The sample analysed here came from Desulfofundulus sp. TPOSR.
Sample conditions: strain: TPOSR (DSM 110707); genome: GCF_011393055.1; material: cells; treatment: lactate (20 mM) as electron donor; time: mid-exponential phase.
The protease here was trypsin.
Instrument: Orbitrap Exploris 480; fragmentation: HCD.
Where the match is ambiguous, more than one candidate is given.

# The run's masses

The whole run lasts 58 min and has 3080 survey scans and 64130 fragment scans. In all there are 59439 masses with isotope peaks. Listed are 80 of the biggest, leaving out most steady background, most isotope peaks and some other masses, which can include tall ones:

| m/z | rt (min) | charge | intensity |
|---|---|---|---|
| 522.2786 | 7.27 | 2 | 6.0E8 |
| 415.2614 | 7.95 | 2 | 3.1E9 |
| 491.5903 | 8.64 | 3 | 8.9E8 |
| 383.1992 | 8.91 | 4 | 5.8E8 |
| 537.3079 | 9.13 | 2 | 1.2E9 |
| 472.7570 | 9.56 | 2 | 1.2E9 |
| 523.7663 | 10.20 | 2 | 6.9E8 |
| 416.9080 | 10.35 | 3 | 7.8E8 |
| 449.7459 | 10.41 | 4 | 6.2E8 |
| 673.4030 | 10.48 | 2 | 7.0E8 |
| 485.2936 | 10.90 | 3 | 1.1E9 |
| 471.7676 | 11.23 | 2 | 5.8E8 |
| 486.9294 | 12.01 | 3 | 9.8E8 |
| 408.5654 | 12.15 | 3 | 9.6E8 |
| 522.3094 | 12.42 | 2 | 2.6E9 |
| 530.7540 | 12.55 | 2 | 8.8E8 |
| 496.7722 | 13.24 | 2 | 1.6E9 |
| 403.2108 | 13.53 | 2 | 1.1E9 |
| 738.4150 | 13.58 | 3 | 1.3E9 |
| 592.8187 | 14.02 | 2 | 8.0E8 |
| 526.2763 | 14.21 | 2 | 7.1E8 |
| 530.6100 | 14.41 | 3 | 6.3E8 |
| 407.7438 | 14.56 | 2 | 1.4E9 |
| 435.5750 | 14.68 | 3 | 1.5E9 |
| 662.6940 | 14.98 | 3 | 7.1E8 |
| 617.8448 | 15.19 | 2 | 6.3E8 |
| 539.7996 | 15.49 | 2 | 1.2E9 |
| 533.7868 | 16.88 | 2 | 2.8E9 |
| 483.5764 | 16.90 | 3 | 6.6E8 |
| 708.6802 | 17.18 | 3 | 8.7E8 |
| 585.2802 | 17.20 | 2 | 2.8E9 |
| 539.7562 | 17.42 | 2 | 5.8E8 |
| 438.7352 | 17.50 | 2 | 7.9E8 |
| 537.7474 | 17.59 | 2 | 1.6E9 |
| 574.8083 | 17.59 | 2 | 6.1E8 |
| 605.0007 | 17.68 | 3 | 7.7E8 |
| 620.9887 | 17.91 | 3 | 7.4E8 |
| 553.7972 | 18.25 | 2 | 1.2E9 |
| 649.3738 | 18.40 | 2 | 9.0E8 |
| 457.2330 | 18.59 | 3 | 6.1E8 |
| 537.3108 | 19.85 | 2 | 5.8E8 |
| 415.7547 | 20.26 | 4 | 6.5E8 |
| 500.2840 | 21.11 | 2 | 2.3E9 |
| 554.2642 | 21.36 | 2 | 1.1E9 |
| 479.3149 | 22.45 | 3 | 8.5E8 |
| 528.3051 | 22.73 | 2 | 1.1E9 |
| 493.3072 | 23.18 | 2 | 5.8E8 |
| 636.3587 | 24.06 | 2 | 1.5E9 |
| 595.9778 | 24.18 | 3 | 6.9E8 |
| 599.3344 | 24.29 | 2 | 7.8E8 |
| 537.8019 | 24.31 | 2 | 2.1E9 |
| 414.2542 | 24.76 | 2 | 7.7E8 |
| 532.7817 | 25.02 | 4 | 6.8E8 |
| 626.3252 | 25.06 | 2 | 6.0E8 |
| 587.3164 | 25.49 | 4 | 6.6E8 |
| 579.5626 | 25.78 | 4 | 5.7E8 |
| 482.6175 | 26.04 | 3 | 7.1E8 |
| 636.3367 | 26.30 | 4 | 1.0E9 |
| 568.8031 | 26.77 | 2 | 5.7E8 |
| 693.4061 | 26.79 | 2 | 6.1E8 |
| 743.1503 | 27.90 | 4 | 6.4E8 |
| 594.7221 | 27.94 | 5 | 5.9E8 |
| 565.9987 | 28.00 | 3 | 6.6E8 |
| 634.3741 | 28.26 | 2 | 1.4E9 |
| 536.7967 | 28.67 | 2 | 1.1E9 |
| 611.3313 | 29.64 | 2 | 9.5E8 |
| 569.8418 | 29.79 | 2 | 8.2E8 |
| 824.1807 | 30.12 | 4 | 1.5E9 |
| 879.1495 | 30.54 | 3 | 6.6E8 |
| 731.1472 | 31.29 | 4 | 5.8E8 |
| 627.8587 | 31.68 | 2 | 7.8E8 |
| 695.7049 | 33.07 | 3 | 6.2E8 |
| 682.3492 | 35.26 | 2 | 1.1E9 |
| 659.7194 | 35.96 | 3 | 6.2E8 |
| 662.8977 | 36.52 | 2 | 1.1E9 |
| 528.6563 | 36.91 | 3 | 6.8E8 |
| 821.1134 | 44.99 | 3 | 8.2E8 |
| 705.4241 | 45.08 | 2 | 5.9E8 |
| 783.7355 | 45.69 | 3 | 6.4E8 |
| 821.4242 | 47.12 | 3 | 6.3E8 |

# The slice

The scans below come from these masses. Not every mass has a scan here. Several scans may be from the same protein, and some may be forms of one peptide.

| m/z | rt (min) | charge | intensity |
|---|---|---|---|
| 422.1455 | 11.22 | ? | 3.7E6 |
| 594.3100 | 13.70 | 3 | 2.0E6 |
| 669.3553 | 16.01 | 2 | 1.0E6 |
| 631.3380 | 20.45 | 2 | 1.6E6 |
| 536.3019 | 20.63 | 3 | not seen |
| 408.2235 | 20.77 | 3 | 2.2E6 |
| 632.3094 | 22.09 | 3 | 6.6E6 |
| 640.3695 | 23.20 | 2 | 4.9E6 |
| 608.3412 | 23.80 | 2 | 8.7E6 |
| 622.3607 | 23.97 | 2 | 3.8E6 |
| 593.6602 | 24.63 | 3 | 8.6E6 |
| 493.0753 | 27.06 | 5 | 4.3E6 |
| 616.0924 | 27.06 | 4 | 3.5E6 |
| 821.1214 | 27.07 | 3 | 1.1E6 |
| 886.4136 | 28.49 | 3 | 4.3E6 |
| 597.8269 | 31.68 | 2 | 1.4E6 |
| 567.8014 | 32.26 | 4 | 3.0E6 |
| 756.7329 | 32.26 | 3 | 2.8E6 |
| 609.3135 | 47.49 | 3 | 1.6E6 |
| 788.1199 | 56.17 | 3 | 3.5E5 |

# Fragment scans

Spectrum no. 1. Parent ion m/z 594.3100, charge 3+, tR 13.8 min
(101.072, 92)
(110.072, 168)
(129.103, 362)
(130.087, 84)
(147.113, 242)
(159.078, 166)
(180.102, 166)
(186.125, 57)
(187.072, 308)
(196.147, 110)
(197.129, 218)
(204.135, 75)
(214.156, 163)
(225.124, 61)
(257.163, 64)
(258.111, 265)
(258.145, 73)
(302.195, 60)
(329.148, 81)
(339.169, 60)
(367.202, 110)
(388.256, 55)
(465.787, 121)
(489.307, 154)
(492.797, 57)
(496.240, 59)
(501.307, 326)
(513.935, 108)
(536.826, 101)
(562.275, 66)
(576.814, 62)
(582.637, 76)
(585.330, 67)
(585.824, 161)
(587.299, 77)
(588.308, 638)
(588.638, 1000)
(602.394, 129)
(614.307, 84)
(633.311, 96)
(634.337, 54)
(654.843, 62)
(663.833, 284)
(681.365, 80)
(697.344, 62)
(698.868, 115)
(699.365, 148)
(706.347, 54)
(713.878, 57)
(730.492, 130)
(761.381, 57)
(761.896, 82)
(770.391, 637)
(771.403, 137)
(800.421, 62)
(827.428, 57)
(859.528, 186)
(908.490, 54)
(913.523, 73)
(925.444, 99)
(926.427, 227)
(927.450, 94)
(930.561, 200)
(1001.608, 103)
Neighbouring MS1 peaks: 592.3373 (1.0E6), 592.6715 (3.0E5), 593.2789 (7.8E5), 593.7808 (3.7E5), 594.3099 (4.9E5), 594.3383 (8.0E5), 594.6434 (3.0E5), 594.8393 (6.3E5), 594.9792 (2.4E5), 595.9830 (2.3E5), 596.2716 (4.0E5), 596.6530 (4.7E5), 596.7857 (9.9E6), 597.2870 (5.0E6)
Annotation: y1+ 147.113, y2+ 204.135, y3+ 367.202, y4+ 496.240, y5+ 633.311, y10++ 614.307, y11++ 663.833, y14++ 770.391, y1-H2O+ 129.103, y1-NH3+ 130.087, y2-H2O+ 186.125, y14-H2O++ 761.381, b2-NH3+ 225.124, b4-NH3+ 339.169, b12-H2O++ 634.337, b13-H2O++ 698.868, b13-NH3++ 699.365, a1+ 101.072, a2+ 214.156, prec-H2O+++ 588.308, prec-NH3+++ 588.638, imm H 110.072
Putative peptide: QLGGVVTRAEHHEYGK
Probability correct: 99%
Protein: GMP synthase [glutamine-hydrolyzing] (guaA, A0A1M6IVY8, Desulfofundulus thermosubterraneus)

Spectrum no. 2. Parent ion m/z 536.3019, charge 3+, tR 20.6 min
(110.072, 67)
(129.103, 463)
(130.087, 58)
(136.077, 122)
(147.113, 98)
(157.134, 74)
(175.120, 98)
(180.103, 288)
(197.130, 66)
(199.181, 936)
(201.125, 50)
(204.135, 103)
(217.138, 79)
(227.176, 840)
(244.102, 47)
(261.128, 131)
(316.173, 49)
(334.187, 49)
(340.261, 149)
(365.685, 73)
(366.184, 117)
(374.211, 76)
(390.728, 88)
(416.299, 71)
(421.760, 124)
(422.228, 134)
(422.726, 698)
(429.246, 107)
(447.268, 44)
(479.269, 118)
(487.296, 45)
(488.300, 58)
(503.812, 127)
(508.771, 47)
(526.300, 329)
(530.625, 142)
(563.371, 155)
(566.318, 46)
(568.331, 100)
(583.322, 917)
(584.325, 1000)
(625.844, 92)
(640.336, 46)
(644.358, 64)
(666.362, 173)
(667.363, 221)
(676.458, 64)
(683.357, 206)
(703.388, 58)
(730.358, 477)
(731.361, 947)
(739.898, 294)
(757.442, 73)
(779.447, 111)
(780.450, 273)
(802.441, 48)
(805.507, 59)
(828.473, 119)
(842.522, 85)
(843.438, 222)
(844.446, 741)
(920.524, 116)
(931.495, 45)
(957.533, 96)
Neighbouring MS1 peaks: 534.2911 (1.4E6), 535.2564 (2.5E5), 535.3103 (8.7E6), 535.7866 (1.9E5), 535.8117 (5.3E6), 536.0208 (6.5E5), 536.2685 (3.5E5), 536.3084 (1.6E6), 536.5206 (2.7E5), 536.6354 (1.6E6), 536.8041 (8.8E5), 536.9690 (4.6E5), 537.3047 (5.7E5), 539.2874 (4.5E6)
Annotation: y1+ 175.120, y3+ 416.299, y4+ 563.371, y5+ 676.458, y6+ 805.507, y7+ 920.524, y9++ 568.331, y10++ 625.844, y11++ 683.357, y12++ 739.898, prec-NH3+++ 530.625
Putative peptide: KLDDSKDELFKLR
Probability correct: 90%
Protein: Large ribosomal subunit protein uL29 (rpmC, A0A1M6G8I7, Desulfofundulus thermosubterraneus)
Apparently also in the isolation window: LLIM[+15.9949]GPPGAGK [z=2] - y1+ 147.113, y2+ 204.135, b2+ 227.176, b3+ 340.261, y5+ 429.246, b4+ 487.296, y6+ 526.300, y7+ 583.322, y8+ 730.358, y9+ 843.438

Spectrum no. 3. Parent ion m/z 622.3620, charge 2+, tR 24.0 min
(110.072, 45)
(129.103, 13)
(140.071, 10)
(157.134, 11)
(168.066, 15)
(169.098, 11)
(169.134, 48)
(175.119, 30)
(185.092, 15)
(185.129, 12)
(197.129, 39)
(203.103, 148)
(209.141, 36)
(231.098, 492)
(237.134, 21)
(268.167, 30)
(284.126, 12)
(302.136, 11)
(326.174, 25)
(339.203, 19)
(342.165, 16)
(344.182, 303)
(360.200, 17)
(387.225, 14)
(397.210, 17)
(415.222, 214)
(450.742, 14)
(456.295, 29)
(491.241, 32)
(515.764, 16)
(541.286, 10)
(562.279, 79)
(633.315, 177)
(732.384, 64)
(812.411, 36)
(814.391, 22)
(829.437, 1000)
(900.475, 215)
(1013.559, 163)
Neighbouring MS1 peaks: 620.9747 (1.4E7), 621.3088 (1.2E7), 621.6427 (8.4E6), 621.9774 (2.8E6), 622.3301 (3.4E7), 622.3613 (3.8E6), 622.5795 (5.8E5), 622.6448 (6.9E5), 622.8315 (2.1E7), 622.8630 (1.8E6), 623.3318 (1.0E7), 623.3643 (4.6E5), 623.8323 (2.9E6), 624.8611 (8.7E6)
Annotation: y1+ 175.119, y3+ 360.200, y4+ 491.241, y5+ 562.279, y6+ 633.315, y7+ 732.384, y8+ 829.437, y8++ 415.222, y9+ 900.475, y9++ 450.742, y10+ 1013.559, y8-NH3+ 812.411, internal LA-CO 157.134, internal AP 169.098, internal PV-CO 169.134, internal LA 185.129, internal PV 197.129, internal APV 268.167, internal APVA 339.203, internal PVAAMA 541.286
Putative peptide: TKLAPVAAMANR via the M+1 peak
Probability correct: 90%
Protein: GMP synthase [glutamine-hydrolyzing] (guaA, A0A1M6IVY8, Desulfofundulus thermosubterraneus)

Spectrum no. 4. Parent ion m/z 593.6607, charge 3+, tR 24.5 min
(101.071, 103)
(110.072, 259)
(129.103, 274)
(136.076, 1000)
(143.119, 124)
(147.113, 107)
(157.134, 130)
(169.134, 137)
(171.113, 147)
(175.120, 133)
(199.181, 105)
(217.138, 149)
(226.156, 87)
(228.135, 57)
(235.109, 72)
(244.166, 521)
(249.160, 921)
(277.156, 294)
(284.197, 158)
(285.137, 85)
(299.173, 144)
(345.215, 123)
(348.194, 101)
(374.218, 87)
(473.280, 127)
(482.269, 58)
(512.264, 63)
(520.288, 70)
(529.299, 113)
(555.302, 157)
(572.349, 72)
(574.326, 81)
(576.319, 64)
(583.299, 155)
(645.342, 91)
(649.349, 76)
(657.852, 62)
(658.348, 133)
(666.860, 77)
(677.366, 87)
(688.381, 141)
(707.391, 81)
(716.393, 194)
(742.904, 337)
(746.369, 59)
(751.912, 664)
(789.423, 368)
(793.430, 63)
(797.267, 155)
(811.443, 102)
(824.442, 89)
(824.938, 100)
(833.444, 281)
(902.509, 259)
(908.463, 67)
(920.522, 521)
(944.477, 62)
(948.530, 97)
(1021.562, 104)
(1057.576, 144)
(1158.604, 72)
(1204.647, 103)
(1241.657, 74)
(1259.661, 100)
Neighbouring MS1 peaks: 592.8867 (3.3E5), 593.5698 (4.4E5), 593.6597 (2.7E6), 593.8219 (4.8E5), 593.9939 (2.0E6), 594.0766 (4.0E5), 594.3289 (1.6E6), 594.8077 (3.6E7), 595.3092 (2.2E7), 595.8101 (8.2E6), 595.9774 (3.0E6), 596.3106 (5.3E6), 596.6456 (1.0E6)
Annotation: y1+ 147.113, y2+ 244.166, y3+ 345.215, y4+ 482.269, y8+ 920.522, y9+ 1057.576, y9++ 529.299, y10+ 1204.647, y11++ 666.860, y12++ 716.393, y13++ 751.912, y14++ 833.444, b2+ 277.156, b3+ 348.194, b11++ 649.349, y1-H2O+ 129.103, y2-H2O+ 226.156, y8-H2O+ 902.509, y9-H2O++ 520.288, y11-H2O++ 657.852, y11-NH3++ 658.348, y12-H2O++ 707.391, y13-H2O++ 742.904, y14-H2O++ 824.442, y14-NH3++ 824.938, a2+ 249.160, internal AV-CO 143.119, internal AV 171.113, internal VQ 228.135, internal YA 235.109, internal FH 285.137, internal AVQ 299.173, internal VQFH 512.264, internal PEVIH 576.319, internal PEVIHT 677.366, imm Q 101.071, imm H 110.072, imm Y 136.076
Putative peptide: LYAVQFHPEVIHTPK
Probability correct: 99%
Protein: GMP synthase [glutamine-hydrolyzing] (guaA, A0A1M6IVY8, Desulfofundulus thermosubterraneus)

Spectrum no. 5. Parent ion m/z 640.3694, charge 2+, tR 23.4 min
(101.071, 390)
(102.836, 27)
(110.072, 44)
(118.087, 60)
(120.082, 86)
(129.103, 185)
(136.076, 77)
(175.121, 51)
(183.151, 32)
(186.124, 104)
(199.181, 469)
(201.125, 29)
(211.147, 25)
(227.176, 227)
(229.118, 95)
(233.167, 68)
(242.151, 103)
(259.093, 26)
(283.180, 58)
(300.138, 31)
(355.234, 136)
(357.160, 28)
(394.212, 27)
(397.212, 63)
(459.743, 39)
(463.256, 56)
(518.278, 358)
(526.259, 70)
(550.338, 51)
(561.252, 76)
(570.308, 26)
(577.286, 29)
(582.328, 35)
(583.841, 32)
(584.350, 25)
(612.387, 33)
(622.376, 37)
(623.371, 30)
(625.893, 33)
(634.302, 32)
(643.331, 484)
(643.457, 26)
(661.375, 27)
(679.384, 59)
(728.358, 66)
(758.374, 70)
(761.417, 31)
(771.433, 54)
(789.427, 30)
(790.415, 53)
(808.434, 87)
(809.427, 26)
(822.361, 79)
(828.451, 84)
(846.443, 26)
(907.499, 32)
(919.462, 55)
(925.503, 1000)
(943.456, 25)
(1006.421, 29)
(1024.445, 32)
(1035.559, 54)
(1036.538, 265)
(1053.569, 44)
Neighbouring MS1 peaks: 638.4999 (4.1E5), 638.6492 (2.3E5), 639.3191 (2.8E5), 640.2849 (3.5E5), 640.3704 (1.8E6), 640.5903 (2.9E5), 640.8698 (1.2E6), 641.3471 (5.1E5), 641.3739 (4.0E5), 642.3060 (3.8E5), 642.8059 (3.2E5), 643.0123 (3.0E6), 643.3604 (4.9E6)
Annotation: none made
Putative peptide: not identified

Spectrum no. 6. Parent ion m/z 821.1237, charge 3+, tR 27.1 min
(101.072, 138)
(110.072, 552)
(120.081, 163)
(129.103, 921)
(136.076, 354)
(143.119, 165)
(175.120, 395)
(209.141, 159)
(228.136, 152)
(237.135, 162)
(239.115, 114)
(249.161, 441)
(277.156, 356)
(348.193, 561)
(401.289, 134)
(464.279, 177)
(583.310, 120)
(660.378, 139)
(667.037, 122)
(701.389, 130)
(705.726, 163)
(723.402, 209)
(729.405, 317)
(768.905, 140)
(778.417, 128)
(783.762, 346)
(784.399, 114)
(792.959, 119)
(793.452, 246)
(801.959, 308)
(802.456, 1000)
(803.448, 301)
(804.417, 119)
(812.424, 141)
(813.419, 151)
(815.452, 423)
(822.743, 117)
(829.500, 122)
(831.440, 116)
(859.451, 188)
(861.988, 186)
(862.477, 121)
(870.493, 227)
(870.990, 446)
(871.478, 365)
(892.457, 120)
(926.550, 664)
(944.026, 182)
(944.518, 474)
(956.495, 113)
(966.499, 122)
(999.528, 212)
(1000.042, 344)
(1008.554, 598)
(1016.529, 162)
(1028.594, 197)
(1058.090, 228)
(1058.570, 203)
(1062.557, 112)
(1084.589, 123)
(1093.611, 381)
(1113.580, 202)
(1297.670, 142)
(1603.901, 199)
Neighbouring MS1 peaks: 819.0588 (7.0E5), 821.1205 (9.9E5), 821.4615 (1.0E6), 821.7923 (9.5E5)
Relative to scan 4, the neutral mass is about 682.39 Da heavier. Shared peaks include that scan's b2+ and b3+. Shifted by that mass, divided by the ion's charge: that scan's y1+ to 829.500 (y7+ here), y2+ to 926.550 (y8+ here), y9++ to 870.493 (y15++ here).
Annotation: y1+ 175.120, y3+ 401.289, y6+ 701.389, y7+ 829.500, y8+ 926.550, y14++ 801.959, y15++ 870.493, y16++ 944.026, b2+ 277.156, b3+ 348.193, b7+ 859.451, b8+ 956.495, y14-H2O++ 792.959, y14-NH3++ 793.452, y15-NH3++ 861.988, y17-NH3++ 999.528, y19-NH3++ 1084.589, a2+ 249.161, prec-NH3+++ 815.452, imm Q 101.072, imm H 110.072, imm F 120.081, imm Y 136.076, y15++ isotope 870.990
Putative peptide: LYAVQFHPEVIHTPKGQDILR
Probability correct: 99%
Protein: GMP synthase [glutamine-hydrolyzing] (guaA, A0A1M6IVY8, Desulfofundulus thermosubterraneus)

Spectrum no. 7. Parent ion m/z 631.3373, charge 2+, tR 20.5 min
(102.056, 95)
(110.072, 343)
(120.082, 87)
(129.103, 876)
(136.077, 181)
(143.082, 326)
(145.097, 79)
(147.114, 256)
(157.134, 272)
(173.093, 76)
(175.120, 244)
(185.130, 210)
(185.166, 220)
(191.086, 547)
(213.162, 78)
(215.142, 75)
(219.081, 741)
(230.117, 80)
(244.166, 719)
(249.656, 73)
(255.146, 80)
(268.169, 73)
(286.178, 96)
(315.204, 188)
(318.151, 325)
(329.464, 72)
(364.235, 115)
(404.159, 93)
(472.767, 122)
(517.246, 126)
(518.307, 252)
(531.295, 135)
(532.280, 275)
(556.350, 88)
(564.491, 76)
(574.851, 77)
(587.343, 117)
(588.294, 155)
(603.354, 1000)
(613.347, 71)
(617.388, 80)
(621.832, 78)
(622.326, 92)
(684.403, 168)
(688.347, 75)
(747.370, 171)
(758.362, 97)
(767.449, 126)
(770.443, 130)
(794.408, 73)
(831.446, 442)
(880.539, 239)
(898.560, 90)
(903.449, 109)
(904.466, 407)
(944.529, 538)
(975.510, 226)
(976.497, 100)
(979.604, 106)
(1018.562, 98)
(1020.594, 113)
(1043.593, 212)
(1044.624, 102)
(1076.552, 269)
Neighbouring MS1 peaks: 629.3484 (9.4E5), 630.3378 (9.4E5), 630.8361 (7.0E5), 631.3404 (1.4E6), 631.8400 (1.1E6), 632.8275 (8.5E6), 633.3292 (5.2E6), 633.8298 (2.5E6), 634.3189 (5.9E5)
Annotation: y1+ 147.114, y2+ 244.166, y3+ 315.204, y5+ 556.350, y6+ 684.403, y7+ 831.446, y8+ 944.529, y8++ 472.767, y9+ 1043.593, b2+ 219.081, b3+ 318.151, y1-H2O+ 129.103, y7-CH4SO+ 767.449, y9-CH4SO+ 979.604, a2+ 191.086, prec-H2O++ 622.326, internal M[+15.9949]QQ 404.159, internal LM[+15.9949]QQ 517.246
Putative peptide: SMVLM[+15.9949]QQLAPK
Probability correct: 99%
Protein: YidC/Oxa1 family membrane protein insertase (SAMN02745219_00795, A0A1M6D253, Desulfofundulus thermosubterraneus)

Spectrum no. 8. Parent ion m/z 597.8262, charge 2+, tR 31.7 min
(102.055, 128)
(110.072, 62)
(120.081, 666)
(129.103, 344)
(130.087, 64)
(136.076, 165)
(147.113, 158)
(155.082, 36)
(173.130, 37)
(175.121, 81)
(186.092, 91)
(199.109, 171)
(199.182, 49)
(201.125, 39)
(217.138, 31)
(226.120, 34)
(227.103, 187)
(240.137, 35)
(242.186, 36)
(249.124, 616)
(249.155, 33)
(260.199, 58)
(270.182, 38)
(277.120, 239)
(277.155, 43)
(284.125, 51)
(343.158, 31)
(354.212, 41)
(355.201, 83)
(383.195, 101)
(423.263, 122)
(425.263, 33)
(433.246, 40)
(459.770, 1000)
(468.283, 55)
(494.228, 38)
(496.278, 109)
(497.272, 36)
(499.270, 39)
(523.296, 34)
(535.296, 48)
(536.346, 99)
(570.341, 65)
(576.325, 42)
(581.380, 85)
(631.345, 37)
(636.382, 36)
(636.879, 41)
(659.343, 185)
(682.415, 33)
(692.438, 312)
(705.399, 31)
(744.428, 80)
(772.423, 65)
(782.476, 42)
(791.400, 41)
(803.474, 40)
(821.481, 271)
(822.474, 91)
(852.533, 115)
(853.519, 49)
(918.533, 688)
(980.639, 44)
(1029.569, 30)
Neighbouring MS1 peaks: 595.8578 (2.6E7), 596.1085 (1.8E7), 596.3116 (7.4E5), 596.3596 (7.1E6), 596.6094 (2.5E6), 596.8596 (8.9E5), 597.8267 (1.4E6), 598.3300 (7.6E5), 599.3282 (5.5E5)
Annotation: y1+ 147.113, y2+ 260.199, y3+ 423.263, y4+ 536.346, y6+ 692.438, y7+ 821.481, y8+ 918.533, y8++ 459.770, b2+ 277.120, y1-H2O+ 129.103, y1-NH3+ 130.087, y2-H2O+ 242.186, y7-H2O+ 803.474, y9-H2O+ 1029.569, a2+ 249.124, internal EP-CO 199.109, internal EP 227.103, internal GVL 270.182, internal LY 277.155, internal PEG 284.125, internal PEGV 383.195, internal GVLY 433.246, internal PEGVL 496.278, internal PEGVLY 659.343, imm E 102.055, imm F 120.081, imm Y 136.076
Putative peptide: FEPEGVLYLK
Probability correct: 99%
Protein: NADH-quinone oxidoreductase subunit F (SAMN02745219_02957, A0A1M6KRM0, Desulfofundulus thermosubterraneus)

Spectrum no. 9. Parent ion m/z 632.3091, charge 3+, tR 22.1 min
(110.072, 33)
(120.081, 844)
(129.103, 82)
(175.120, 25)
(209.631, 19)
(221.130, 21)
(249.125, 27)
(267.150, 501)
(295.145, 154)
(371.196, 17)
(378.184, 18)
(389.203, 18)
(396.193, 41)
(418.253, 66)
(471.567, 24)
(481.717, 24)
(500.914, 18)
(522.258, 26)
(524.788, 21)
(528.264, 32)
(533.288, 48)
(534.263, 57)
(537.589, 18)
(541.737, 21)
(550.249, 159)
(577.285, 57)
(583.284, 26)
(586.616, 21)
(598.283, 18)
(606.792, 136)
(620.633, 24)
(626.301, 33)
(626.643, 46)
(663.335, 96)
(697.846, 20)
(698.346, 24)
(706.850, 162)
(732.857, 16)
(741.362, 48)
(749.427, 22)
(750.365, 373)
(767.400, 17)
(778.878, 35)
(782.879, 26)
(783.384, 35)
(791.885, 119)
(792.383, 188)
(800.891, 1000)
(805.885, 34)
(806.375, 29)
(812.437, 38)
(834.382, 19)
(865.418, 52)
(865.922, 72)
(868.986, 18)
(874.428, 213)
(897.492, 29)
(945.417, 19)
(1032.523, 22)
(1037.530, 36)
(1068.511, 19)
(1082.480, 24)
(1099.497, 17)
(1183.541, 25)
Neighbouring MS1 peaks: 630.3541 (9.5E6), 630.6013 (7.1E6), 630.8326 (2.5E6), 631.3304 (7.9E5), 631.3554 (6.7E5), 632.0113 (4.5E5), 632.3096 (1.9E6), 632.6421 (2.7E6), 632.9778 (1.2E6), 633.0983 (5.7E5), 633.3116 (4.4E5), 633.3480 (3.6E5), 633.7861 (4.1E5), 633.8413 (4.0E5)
Annotation: y1+ 175.120, y3+ 418.253, y3++ 209.631, y8++ 481.717, y9+ 1099.497, y9++ 550.249, y10++ 606.792, y11++ 663.335, y12++ 706.850, y13++ 750.365, y14++ 800.891, y14+++ 534.263, y15++ 874.428, y15+++ 583.284, b2+ 295.145, b3+ 396.193, y9-NH3++ 541.737, y10-NH3++ 598.283, y12-H2O++ 697.846, y13-H2O++ 741.362, y14-H2O++ 791.885, y14-NH3++ 792.383, y15-H2O++ 865.418, b3-H2O+ 378.184, a2+ 267.150, prec-H2O+++ 626.301, internal FT-CO 221.130, internal FT 249.125, internal TSSL 389.203, imm H 110.072, imm F 120.081, y12-H2O++ isotope 698.346, y15-H2O++ isotope 865.922
Putative peptide: FFTSSLIHQGEDDRSR
Probability correct: 99%
Protein: Diadenylate cyclase (dacA, A0A1M6E4L7, Desulfofundulus thermosubterraneus)

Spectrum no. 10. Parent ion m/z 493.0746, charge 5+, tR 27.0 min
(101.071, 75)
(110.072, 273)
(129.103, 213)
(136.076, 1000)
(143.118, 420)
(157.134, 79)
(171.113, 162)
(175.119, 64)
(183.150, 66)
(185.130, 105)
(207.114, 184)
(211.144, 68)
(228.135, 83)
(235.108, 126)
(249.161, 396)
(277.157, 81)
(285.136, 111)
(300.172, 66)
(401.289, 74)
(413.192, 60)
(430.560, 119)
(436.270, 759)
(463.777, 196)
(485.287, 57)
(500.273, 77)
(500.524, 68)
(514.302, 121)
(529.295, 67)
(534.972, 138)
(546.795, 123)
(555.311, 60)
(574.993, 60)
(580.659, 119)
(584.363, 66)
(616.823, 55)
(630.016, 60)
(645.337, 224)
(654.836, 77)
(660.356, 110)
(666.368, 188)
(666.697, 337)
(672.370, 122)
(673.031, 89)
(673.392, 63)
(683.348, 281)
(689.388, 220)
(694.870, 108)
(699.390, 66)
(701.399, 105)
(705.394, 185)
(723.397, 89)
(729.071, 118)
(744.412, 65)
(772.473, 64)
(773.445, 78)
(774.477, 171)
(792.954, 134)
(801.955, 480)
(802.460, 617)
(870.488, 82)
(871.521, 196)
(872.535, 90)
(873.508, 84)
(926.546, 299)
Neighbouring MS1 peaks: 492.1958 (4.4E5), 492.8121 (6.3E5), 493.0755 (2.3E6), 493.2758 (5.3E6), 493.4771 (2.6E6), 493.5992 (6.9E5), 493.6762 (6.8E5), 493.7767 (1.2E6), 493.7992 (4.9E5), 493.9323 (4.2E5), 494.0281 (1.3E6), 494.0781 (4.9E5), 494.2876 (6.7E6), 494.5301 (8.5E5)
The same neutral mass as scan 6, in a different charge state and at about the same time. Recurring here: that scan's b2+, y1+, y3+, y6+, y8+, y14++ and y15++.
Annotation: y1+ 175.119, y3+ 401.289, y6+ 701.399, y8+ 926.546, y8++ 463.777, y9++ 514.302, y14++ 801.955, y14+++ 534.972, y15++ 870.488, y15+++ 580.659, y17+++ 672.370, y18+++ 705.394, y19+++ 729.071, b2+ 277.157, y14-H2O++ 792.954, a2+ 249.161, internal QFH 413.192, imm Q 101.071, imm H 110.072, imm Y 136.076, y14++ isotope 802.460
Putative peptide: LYAVQFHPEVIHTPKGQDILR
Probability correct: 99%
Protein: GMP synthase [glutamine-hydrolyzing] (guaA, A0A1M6IVY8, Desulfofundulus thermosubterraneus)

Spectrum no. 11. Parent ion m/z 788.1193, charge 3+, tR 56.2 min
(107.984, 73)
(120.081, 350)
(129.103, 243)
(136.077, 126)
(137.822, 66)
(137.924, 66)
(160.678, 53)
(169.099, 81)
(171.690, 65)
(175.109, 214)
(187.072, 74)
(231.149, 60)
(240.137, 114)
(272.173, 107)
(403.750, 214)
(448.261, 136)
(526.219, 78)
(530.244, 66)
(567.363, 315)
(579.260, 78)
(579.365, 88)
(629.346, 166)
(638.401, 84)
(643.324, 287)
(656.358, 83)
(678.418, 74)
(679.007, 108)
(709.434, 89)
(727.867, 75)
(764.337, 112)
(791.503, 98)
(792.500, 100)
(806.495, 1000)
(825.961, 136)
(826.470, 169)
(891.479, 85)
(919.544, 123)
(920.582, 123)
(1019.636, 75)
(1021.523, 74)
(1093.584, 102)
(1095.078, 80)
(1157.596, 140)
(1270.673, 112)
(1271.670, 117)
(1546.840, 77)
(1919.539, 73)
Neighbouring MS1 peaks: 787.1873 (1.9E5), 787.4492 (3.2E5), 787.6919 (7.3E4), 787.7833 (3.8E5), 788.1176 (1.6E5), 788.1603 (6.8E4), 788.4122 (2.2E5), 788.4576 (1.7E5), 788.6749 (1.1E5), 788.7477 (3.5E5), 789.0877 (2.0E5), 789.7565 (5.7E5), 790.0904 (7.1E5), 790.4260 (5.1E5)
Annotation: y2+ 272.173, y5+ 567.363, y6+ 638.401, y7+ 709.434, y8+ 806.495, y8++ 403.750, b6+ 764.337, internal PAA 240.137, imm F 120.081
Putative peptide: LMDAFWPGPLTLVLPAAPVVPR via the M+2 peak
Probability correct: 90%
Protein: Threonylcarbamoyl-AMP synthase (SAMN02745219_02050, A0A1M6HML0, Desulfofundulus thermosubterraneus)

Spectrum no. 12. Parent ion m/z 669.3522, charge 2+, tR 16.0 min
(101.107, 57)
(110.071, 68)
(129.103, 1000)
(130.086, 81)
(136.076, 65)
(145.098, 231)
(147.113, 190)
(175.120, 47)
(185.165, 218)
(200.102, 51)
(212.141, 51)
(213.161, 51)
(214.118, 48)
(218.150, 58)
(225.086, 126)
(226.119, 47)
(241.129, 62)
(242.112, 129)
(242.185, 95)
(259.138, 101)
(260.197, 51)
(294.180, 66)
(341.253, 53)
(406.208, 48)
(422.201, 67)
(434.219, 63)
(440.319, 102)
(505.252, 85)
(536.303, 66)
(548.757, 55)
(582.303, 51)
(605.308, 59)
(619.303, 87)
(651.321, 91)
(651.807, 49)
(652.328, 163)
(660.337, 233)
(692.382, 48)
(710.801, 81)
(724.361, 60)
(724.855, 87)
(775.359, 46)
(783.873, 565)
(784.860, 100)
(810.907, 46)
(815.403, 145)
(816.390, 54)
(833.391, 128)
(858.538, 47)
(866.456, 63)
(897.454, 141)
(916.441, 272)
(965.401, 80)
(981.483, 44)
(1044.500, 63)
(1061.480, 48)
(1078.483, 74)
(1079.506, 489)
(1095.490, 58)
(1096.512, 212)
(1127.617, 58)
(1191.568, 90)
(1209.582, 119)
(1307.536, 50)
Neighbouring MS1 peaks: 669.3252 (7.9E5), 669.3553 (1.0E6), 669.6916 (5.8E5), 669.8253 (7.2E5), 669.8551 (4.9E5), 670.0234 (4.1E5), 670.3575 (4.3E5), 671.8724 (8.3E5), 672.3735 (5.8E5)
Compared with scan 2, this peptide measures about 269.19 Da lighter. Moved by the same mass, divided by the ion's charge: that scan's y4+ to 294.180 (y2+ here), y6+ to 536.303 (y4+ here), y7+ to 651.321 (y5+ here), y11++ to 548.757 (y9++ here), y12++ to 605.308 (y10++ here).
Annotation: y1+ 147.113, y2+ 294.180, y4+ 536.303, y5+ 651.321, y7+ 866.456, y8+ 981.483, y9+ 1096.512, y9++ 548.757, y10+ 1209.582, y10++ 605.308, b2+ 242.185, b9+ 1044.500, b10+ 1191.568, y1-H2O+ 129.103, y1-NH3+ 130.086, y9-H2O+ 1078.483, y9-NH3+ 1079.506, a1+ 101.107, prec-H2O++ 660.337
Putative peptide: KLDDSKDELFK
Probability correct: 99%
Protein: Large ribosomal subunit protein uL29 (rpmC, A0A1M6G8I7, Desulfofundulus thermosubterraneus)

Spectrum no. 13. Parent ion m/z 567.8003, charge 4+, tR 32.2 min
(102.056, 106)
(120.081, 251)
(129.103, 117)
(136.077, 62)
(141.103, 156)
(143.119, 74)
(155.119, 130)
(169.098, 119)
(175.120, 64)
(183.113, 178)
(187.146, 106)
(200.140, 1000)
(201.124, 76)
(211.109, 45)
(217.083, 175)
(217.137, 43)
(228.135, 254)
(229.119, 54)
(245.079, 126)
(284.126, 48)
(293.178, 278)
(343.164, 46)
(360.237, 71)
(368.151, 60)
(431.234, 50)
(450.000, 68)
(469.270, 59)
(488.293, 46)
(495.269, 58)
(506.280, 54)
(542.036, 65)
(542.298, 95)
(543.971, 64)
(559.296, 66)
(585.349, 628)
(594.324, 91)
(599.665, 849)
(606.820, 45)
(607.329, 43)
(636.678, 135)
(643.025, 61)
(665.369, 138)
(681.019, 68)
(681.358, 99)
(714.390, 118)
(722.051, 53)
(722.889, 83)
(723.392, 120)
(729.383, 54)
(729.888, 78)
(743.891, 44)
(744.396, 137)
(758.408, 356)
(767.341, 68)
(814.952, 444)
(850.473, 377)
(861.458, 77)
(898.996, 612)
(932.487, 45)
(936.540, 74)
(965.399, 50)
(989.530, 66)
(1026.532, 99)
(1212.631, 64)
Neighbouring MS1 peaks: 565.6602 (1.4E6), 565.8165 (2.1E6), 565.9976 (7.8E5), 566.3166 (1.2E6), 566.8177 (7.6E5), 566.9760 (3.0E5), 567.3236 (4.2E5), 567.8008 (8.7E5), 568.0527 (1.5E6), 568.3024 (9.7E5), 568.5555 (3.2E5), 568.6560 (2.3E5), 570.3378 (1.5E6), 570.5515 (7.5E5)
Annotation: y1+ 175.120, y3+ 360.237, y4+ 488.293, y5+ 585.349, y5++ 293.178, y6+ 714.390, y7+ 861.458, y7++ 431.234, y8+ 932.487, y9+ 989.530, y9++ 495.269, y12++ 665.369, y13++ 722.889, y14++ 758.408, y15++ 814.952, y16++ 850.473, y17++ 898.996, y17+++ 599.665, y19+++ 681.019, b2+ 228.135, b3+ 343.164, b2-NH3+ 211.109, a2+ 200.140, internal PA-CO 141.103, internal PA 169.098, internal LD-CO 201.124, internal DE-CO 217.083, internal LD 229.119, internal DE 245.079, imm E 102.056, imm F 120.081, y19+++ isotope 681.358, y13++ isotope 723.392
Putative peptide: NLDEPALADRLAGAFEPQKGR
Probability correct: 99%
Protein: Diadenylate cyclase (dacA, A0A1M6E4L7, Desulfofundulus thermosubterraneus)

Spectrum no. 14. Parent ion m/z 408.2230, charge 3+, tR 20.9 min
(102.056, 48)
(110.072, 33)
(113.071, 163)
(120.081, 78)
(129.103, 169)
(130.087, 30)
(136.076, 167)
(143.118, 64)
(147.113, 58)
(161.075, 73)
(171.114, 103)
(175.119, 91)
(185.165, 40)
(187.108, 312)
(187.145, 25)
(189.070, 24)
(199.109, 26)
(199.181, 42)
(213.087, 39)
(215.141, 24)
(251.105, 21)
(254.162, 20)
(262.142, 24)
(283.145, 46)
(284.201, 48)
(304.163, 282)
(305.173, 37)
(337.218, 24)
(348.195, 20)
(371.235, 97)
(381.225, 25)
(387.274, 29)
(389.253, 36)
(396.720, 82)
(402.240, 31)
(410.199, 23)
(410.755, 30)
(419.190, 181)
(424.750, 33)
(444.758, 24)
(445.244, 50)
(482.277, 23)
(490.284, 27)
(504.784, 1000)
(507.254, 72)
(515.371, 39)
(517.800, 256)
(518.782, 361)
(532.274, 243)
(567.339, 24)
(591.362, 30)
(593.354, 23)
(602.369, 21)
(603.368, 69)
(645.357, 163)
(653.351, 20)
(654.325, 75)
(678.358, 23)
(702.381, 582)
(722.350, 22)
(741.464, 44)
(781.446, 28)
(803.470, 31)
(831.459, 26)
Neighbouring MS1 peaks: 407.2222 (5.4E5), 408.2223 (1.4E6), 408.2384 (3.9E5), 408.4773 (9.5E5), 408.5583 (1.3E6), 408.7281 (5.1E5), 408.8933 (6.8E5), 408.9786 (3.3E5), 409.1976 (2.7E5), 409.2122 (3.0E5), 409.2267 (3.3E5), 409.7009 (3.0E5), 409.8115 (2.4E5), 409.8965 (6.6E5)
Annotation: y2+ 187.108, y7+ 781.446, y9++ 517.800, b2+ 189.070, b6++ 348.195, b7++ 396.720, b8++ 445.244, b9++ 518.782, b6-NH3+ 678.358, a2+ 161.075, imm F 120.081
Putative peptide: GMPRPRPPFPA
Probability correct: 99%
Protein: NADH-quinone oxidoreductase subunit F (SAMN02745219_02957, A0A1M6KRM0, Desulfofundulus thermosubterraneus)

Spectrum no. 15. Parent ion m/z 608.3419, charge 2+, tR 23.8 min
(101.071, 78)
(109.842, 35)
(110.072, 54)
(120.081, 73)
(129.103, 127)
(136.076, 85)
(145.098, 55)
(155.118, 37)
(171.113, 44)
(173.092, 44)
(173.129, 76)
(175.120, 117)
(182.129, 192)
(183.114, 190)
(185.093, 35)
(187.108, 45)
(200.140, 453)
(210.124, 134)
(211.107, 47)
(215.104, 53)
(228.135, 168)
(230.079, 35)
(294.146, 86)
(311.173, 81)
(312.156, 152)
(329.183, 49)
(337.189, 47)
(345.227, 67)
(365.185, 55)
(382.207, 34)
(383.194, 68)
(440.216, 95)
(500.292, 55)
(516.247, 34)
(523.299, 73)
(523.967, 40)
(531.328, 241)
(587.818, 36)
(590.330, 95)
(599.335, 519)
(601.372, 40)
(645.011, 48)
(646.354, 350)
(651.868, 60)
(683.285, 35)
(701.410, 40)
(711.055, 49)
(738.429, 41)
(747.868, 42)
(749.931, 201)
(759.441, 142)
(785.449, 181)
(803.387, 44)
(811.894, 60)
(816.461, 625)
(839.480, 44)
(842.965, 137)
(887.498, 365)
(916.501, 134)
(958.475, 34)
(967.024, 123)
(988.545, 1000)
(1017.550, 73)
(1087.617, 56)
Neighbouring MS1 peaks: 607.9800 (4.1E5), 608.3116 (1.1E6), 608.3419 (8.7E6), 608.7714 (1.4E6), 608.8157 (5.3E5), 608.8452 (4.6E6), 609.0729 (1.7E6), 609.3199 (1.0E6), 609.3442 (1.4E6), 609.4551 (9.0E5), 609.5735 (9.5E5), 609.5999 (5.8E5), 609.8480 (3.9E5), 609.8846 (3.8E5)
Annotation: y1+ 175.120, y3+ 345.227, y5+ 531.328, y6+ 646.354, y7+ 759.441, y8+ 816.461, y9+ 887.498, y10+ 988.545, y11+ 1087.617, b2+ 228.135, b3+ 329.183, b2-H2O+ 210.124, b2-NH3+ 211.107, b3-H2O+ 311.173, b3-NH3+ 312.156, b4-H2O+ 382.207, b4-NH3+ 383.194, b5-NH3+ 440.216, a1+ 101.071, a2+ 200.140, prec-H2O++ 599.335, internal TA-CO 145.098, internal GL 171.113, internal TA 173.092, internal SV 187.108
Putative peptide: QVTAGLDSVGIR
Probability correct: 99%
Protein: Threonylcarbamoyl-AMP synthase (SAMN02745219_02050, A0A1M6HML0, Desulfofundulus thermosubterraneus)

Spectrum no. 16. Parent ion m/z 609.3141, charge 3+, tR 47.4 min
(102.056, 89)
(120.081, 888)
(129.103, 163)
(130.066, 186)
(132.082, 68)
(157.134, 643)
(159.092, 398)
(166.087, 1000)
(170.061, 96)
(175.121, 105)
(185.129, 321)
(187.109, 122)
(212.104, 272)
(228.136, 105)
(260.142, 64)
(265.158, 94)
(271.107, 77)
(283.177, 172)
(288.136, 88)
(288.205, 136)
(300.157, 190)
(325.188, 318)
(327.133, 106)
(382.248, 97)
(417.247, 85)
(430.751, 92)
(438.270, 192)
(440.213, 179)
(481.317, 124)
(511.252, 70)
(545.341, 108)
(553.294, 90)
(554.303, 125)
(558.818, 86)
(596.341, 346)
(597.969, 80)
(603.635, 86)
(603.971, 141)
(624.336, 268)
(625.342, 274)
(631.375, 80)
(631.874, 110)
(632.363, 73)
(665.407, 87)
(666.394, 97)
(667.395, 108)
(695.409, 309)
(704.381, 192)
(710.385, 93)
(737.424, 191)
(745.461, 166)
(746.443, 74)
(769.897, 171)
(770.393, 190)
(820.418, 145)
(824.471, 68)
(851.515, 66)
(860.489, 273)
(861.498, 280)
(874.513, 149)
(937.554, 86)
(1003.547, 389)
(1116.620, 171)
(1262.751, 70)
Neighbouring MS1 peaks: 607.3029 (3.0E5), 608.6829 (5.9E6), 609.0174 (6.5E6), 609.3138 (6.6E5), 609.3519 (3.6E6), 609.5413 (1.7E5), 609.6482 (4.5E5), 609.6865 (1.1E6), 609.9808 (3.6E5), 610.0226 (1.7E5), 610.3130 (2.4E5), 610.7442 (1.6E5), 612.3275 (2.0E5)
Annotation: y1+ 175.121, y2+ 288.205, y3+ 417.247, y4+ 545.341, y6+ 745.461, y7+ 874.513, y8+ 1003.547, y9+ 1116.620, y9++ 558.818, y10++ 632.363, y12++ 704.381, y13++ 769.897, y14++ 820.418, b2+ 288.136, a2+ 260.142, prec-NH3+++ 603.635, imm E 102.056, imm F 120.081, imm W 159.092, prec-NH3+++ isotope 603.971, y13++ isotope 770.393
Putative peptide: WTMGSFIEESIKEIR
Probability correct: 99%
Protein: GMP synthase [glutamine-hydrolyzing] (guaA, A0A1M6IVY8, Desulfofundulus thermosubterraneus)

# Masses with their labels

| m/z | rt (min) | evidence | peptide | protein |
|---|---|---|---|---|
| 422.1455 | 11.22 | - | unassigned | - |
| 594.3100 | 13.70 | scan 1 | QLGGVVTRAEHHEYGK | guaA |
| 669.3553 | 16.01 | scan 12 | KLDDSKDELFK | rpmC |
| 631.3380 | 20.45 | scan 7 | SMVLM[+15.9949]QQLAPK | YidC/Oxa1 family membrane protein insertase (A0A1M6D253) |
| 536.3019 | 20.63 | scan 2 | KLDDSKDELFKLR | rpmC |
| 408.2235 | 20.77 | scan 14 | GMPRPRPPFPA | NADH-quinone oxidoreductase subunit F (A0A1M6KRM0) |
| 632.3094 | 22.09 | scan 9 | FFTSSLIHQGEDDRSR | dacA |
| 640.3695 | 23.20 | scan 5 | unassigned | - |
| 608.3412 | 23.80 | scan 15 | QVTAGLDSVGIR | Threonylcarbamoyl-AMP synthase (A0A1M6HML0) |
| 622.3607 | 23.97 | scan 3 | TKLAPVAAMANR via the M+1 peak | guaA |
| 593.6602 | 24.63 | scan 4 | LYAVQFHPEVIHTPK | guaA |
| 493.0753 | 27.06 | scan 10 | LYAVQFHPEVIHTPKGQDILR | guaA |
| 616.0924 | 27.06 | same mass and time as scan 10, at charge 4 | LYAVQFHPEVIHTPKGQDILR | guaA |
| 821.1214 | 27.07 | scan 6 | LYAVQFHPEVIHTPKGQDILR | guaA |
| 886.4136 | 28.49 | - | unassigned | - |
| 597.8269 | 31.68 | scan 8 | FEPEGVLYLK | NADH-quinone oxidoreductase subunit F (A0A1M6KRM0) |
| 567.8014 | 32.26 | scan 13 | NLDEPALADRLAGAFEPQKGR | dacA |
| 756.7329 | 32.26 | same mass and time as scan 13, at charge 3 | NLDEPALADRLAGAFEPQKGR | dacA |
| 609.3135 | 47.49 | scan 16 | WTMGSFIEESIKEIR | guaA |
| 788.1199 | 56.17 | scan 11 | LMDAFWPGPLTLVLPAAPVVPR via the M+2 peak | Threonylcarbamoyl-AMP synthase (A0A1M6HML0) |

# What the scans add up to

- Scans 1, 3, 4, 6, 10 and 16: 5 peptides of GMP synthase [glutamine-hydrolyzing] (guaA, A0A1M6IVY8, Desulfofundulus thermosubterraneus). These scans cover residues 95-110, 152-163, 167-187 and 200-214 of its 514 residues.
- Scans 2 and 12: 2 peptides of Large ribosomal subunit protein uL29 (rpmC, A0A1M6G8I7, Desulfofundulus thermosubterraneus). These scans cover residues 17-29 of its 67 residues.
- Scans 8 and 14: 2 peptides of NADH-quinone oxidoreductase subunit F (SAMN02745219_02957, A0A1M6KRM0, Desulfofundulus thermosubterraneus). These scans cover residues 89-98 and 328-338 of its 626 residues.
- Scans 9 and 13: 2 peptides of Diadenylate cyclase (dacA, A0A1M6E4L7, Desulfofundulus thermosubterraneus). These scans cover residues 100-115 and 243-263 of its 273 residues.
- Scans 11 and 15: 2 peptides of Threonylcarbamoyl-AMP synthase (SAMN02745219_02050, A0A1M6HML0, Desulfofundulus thermosubterraneus). These scans cover residues 125-158 of its 385 residues.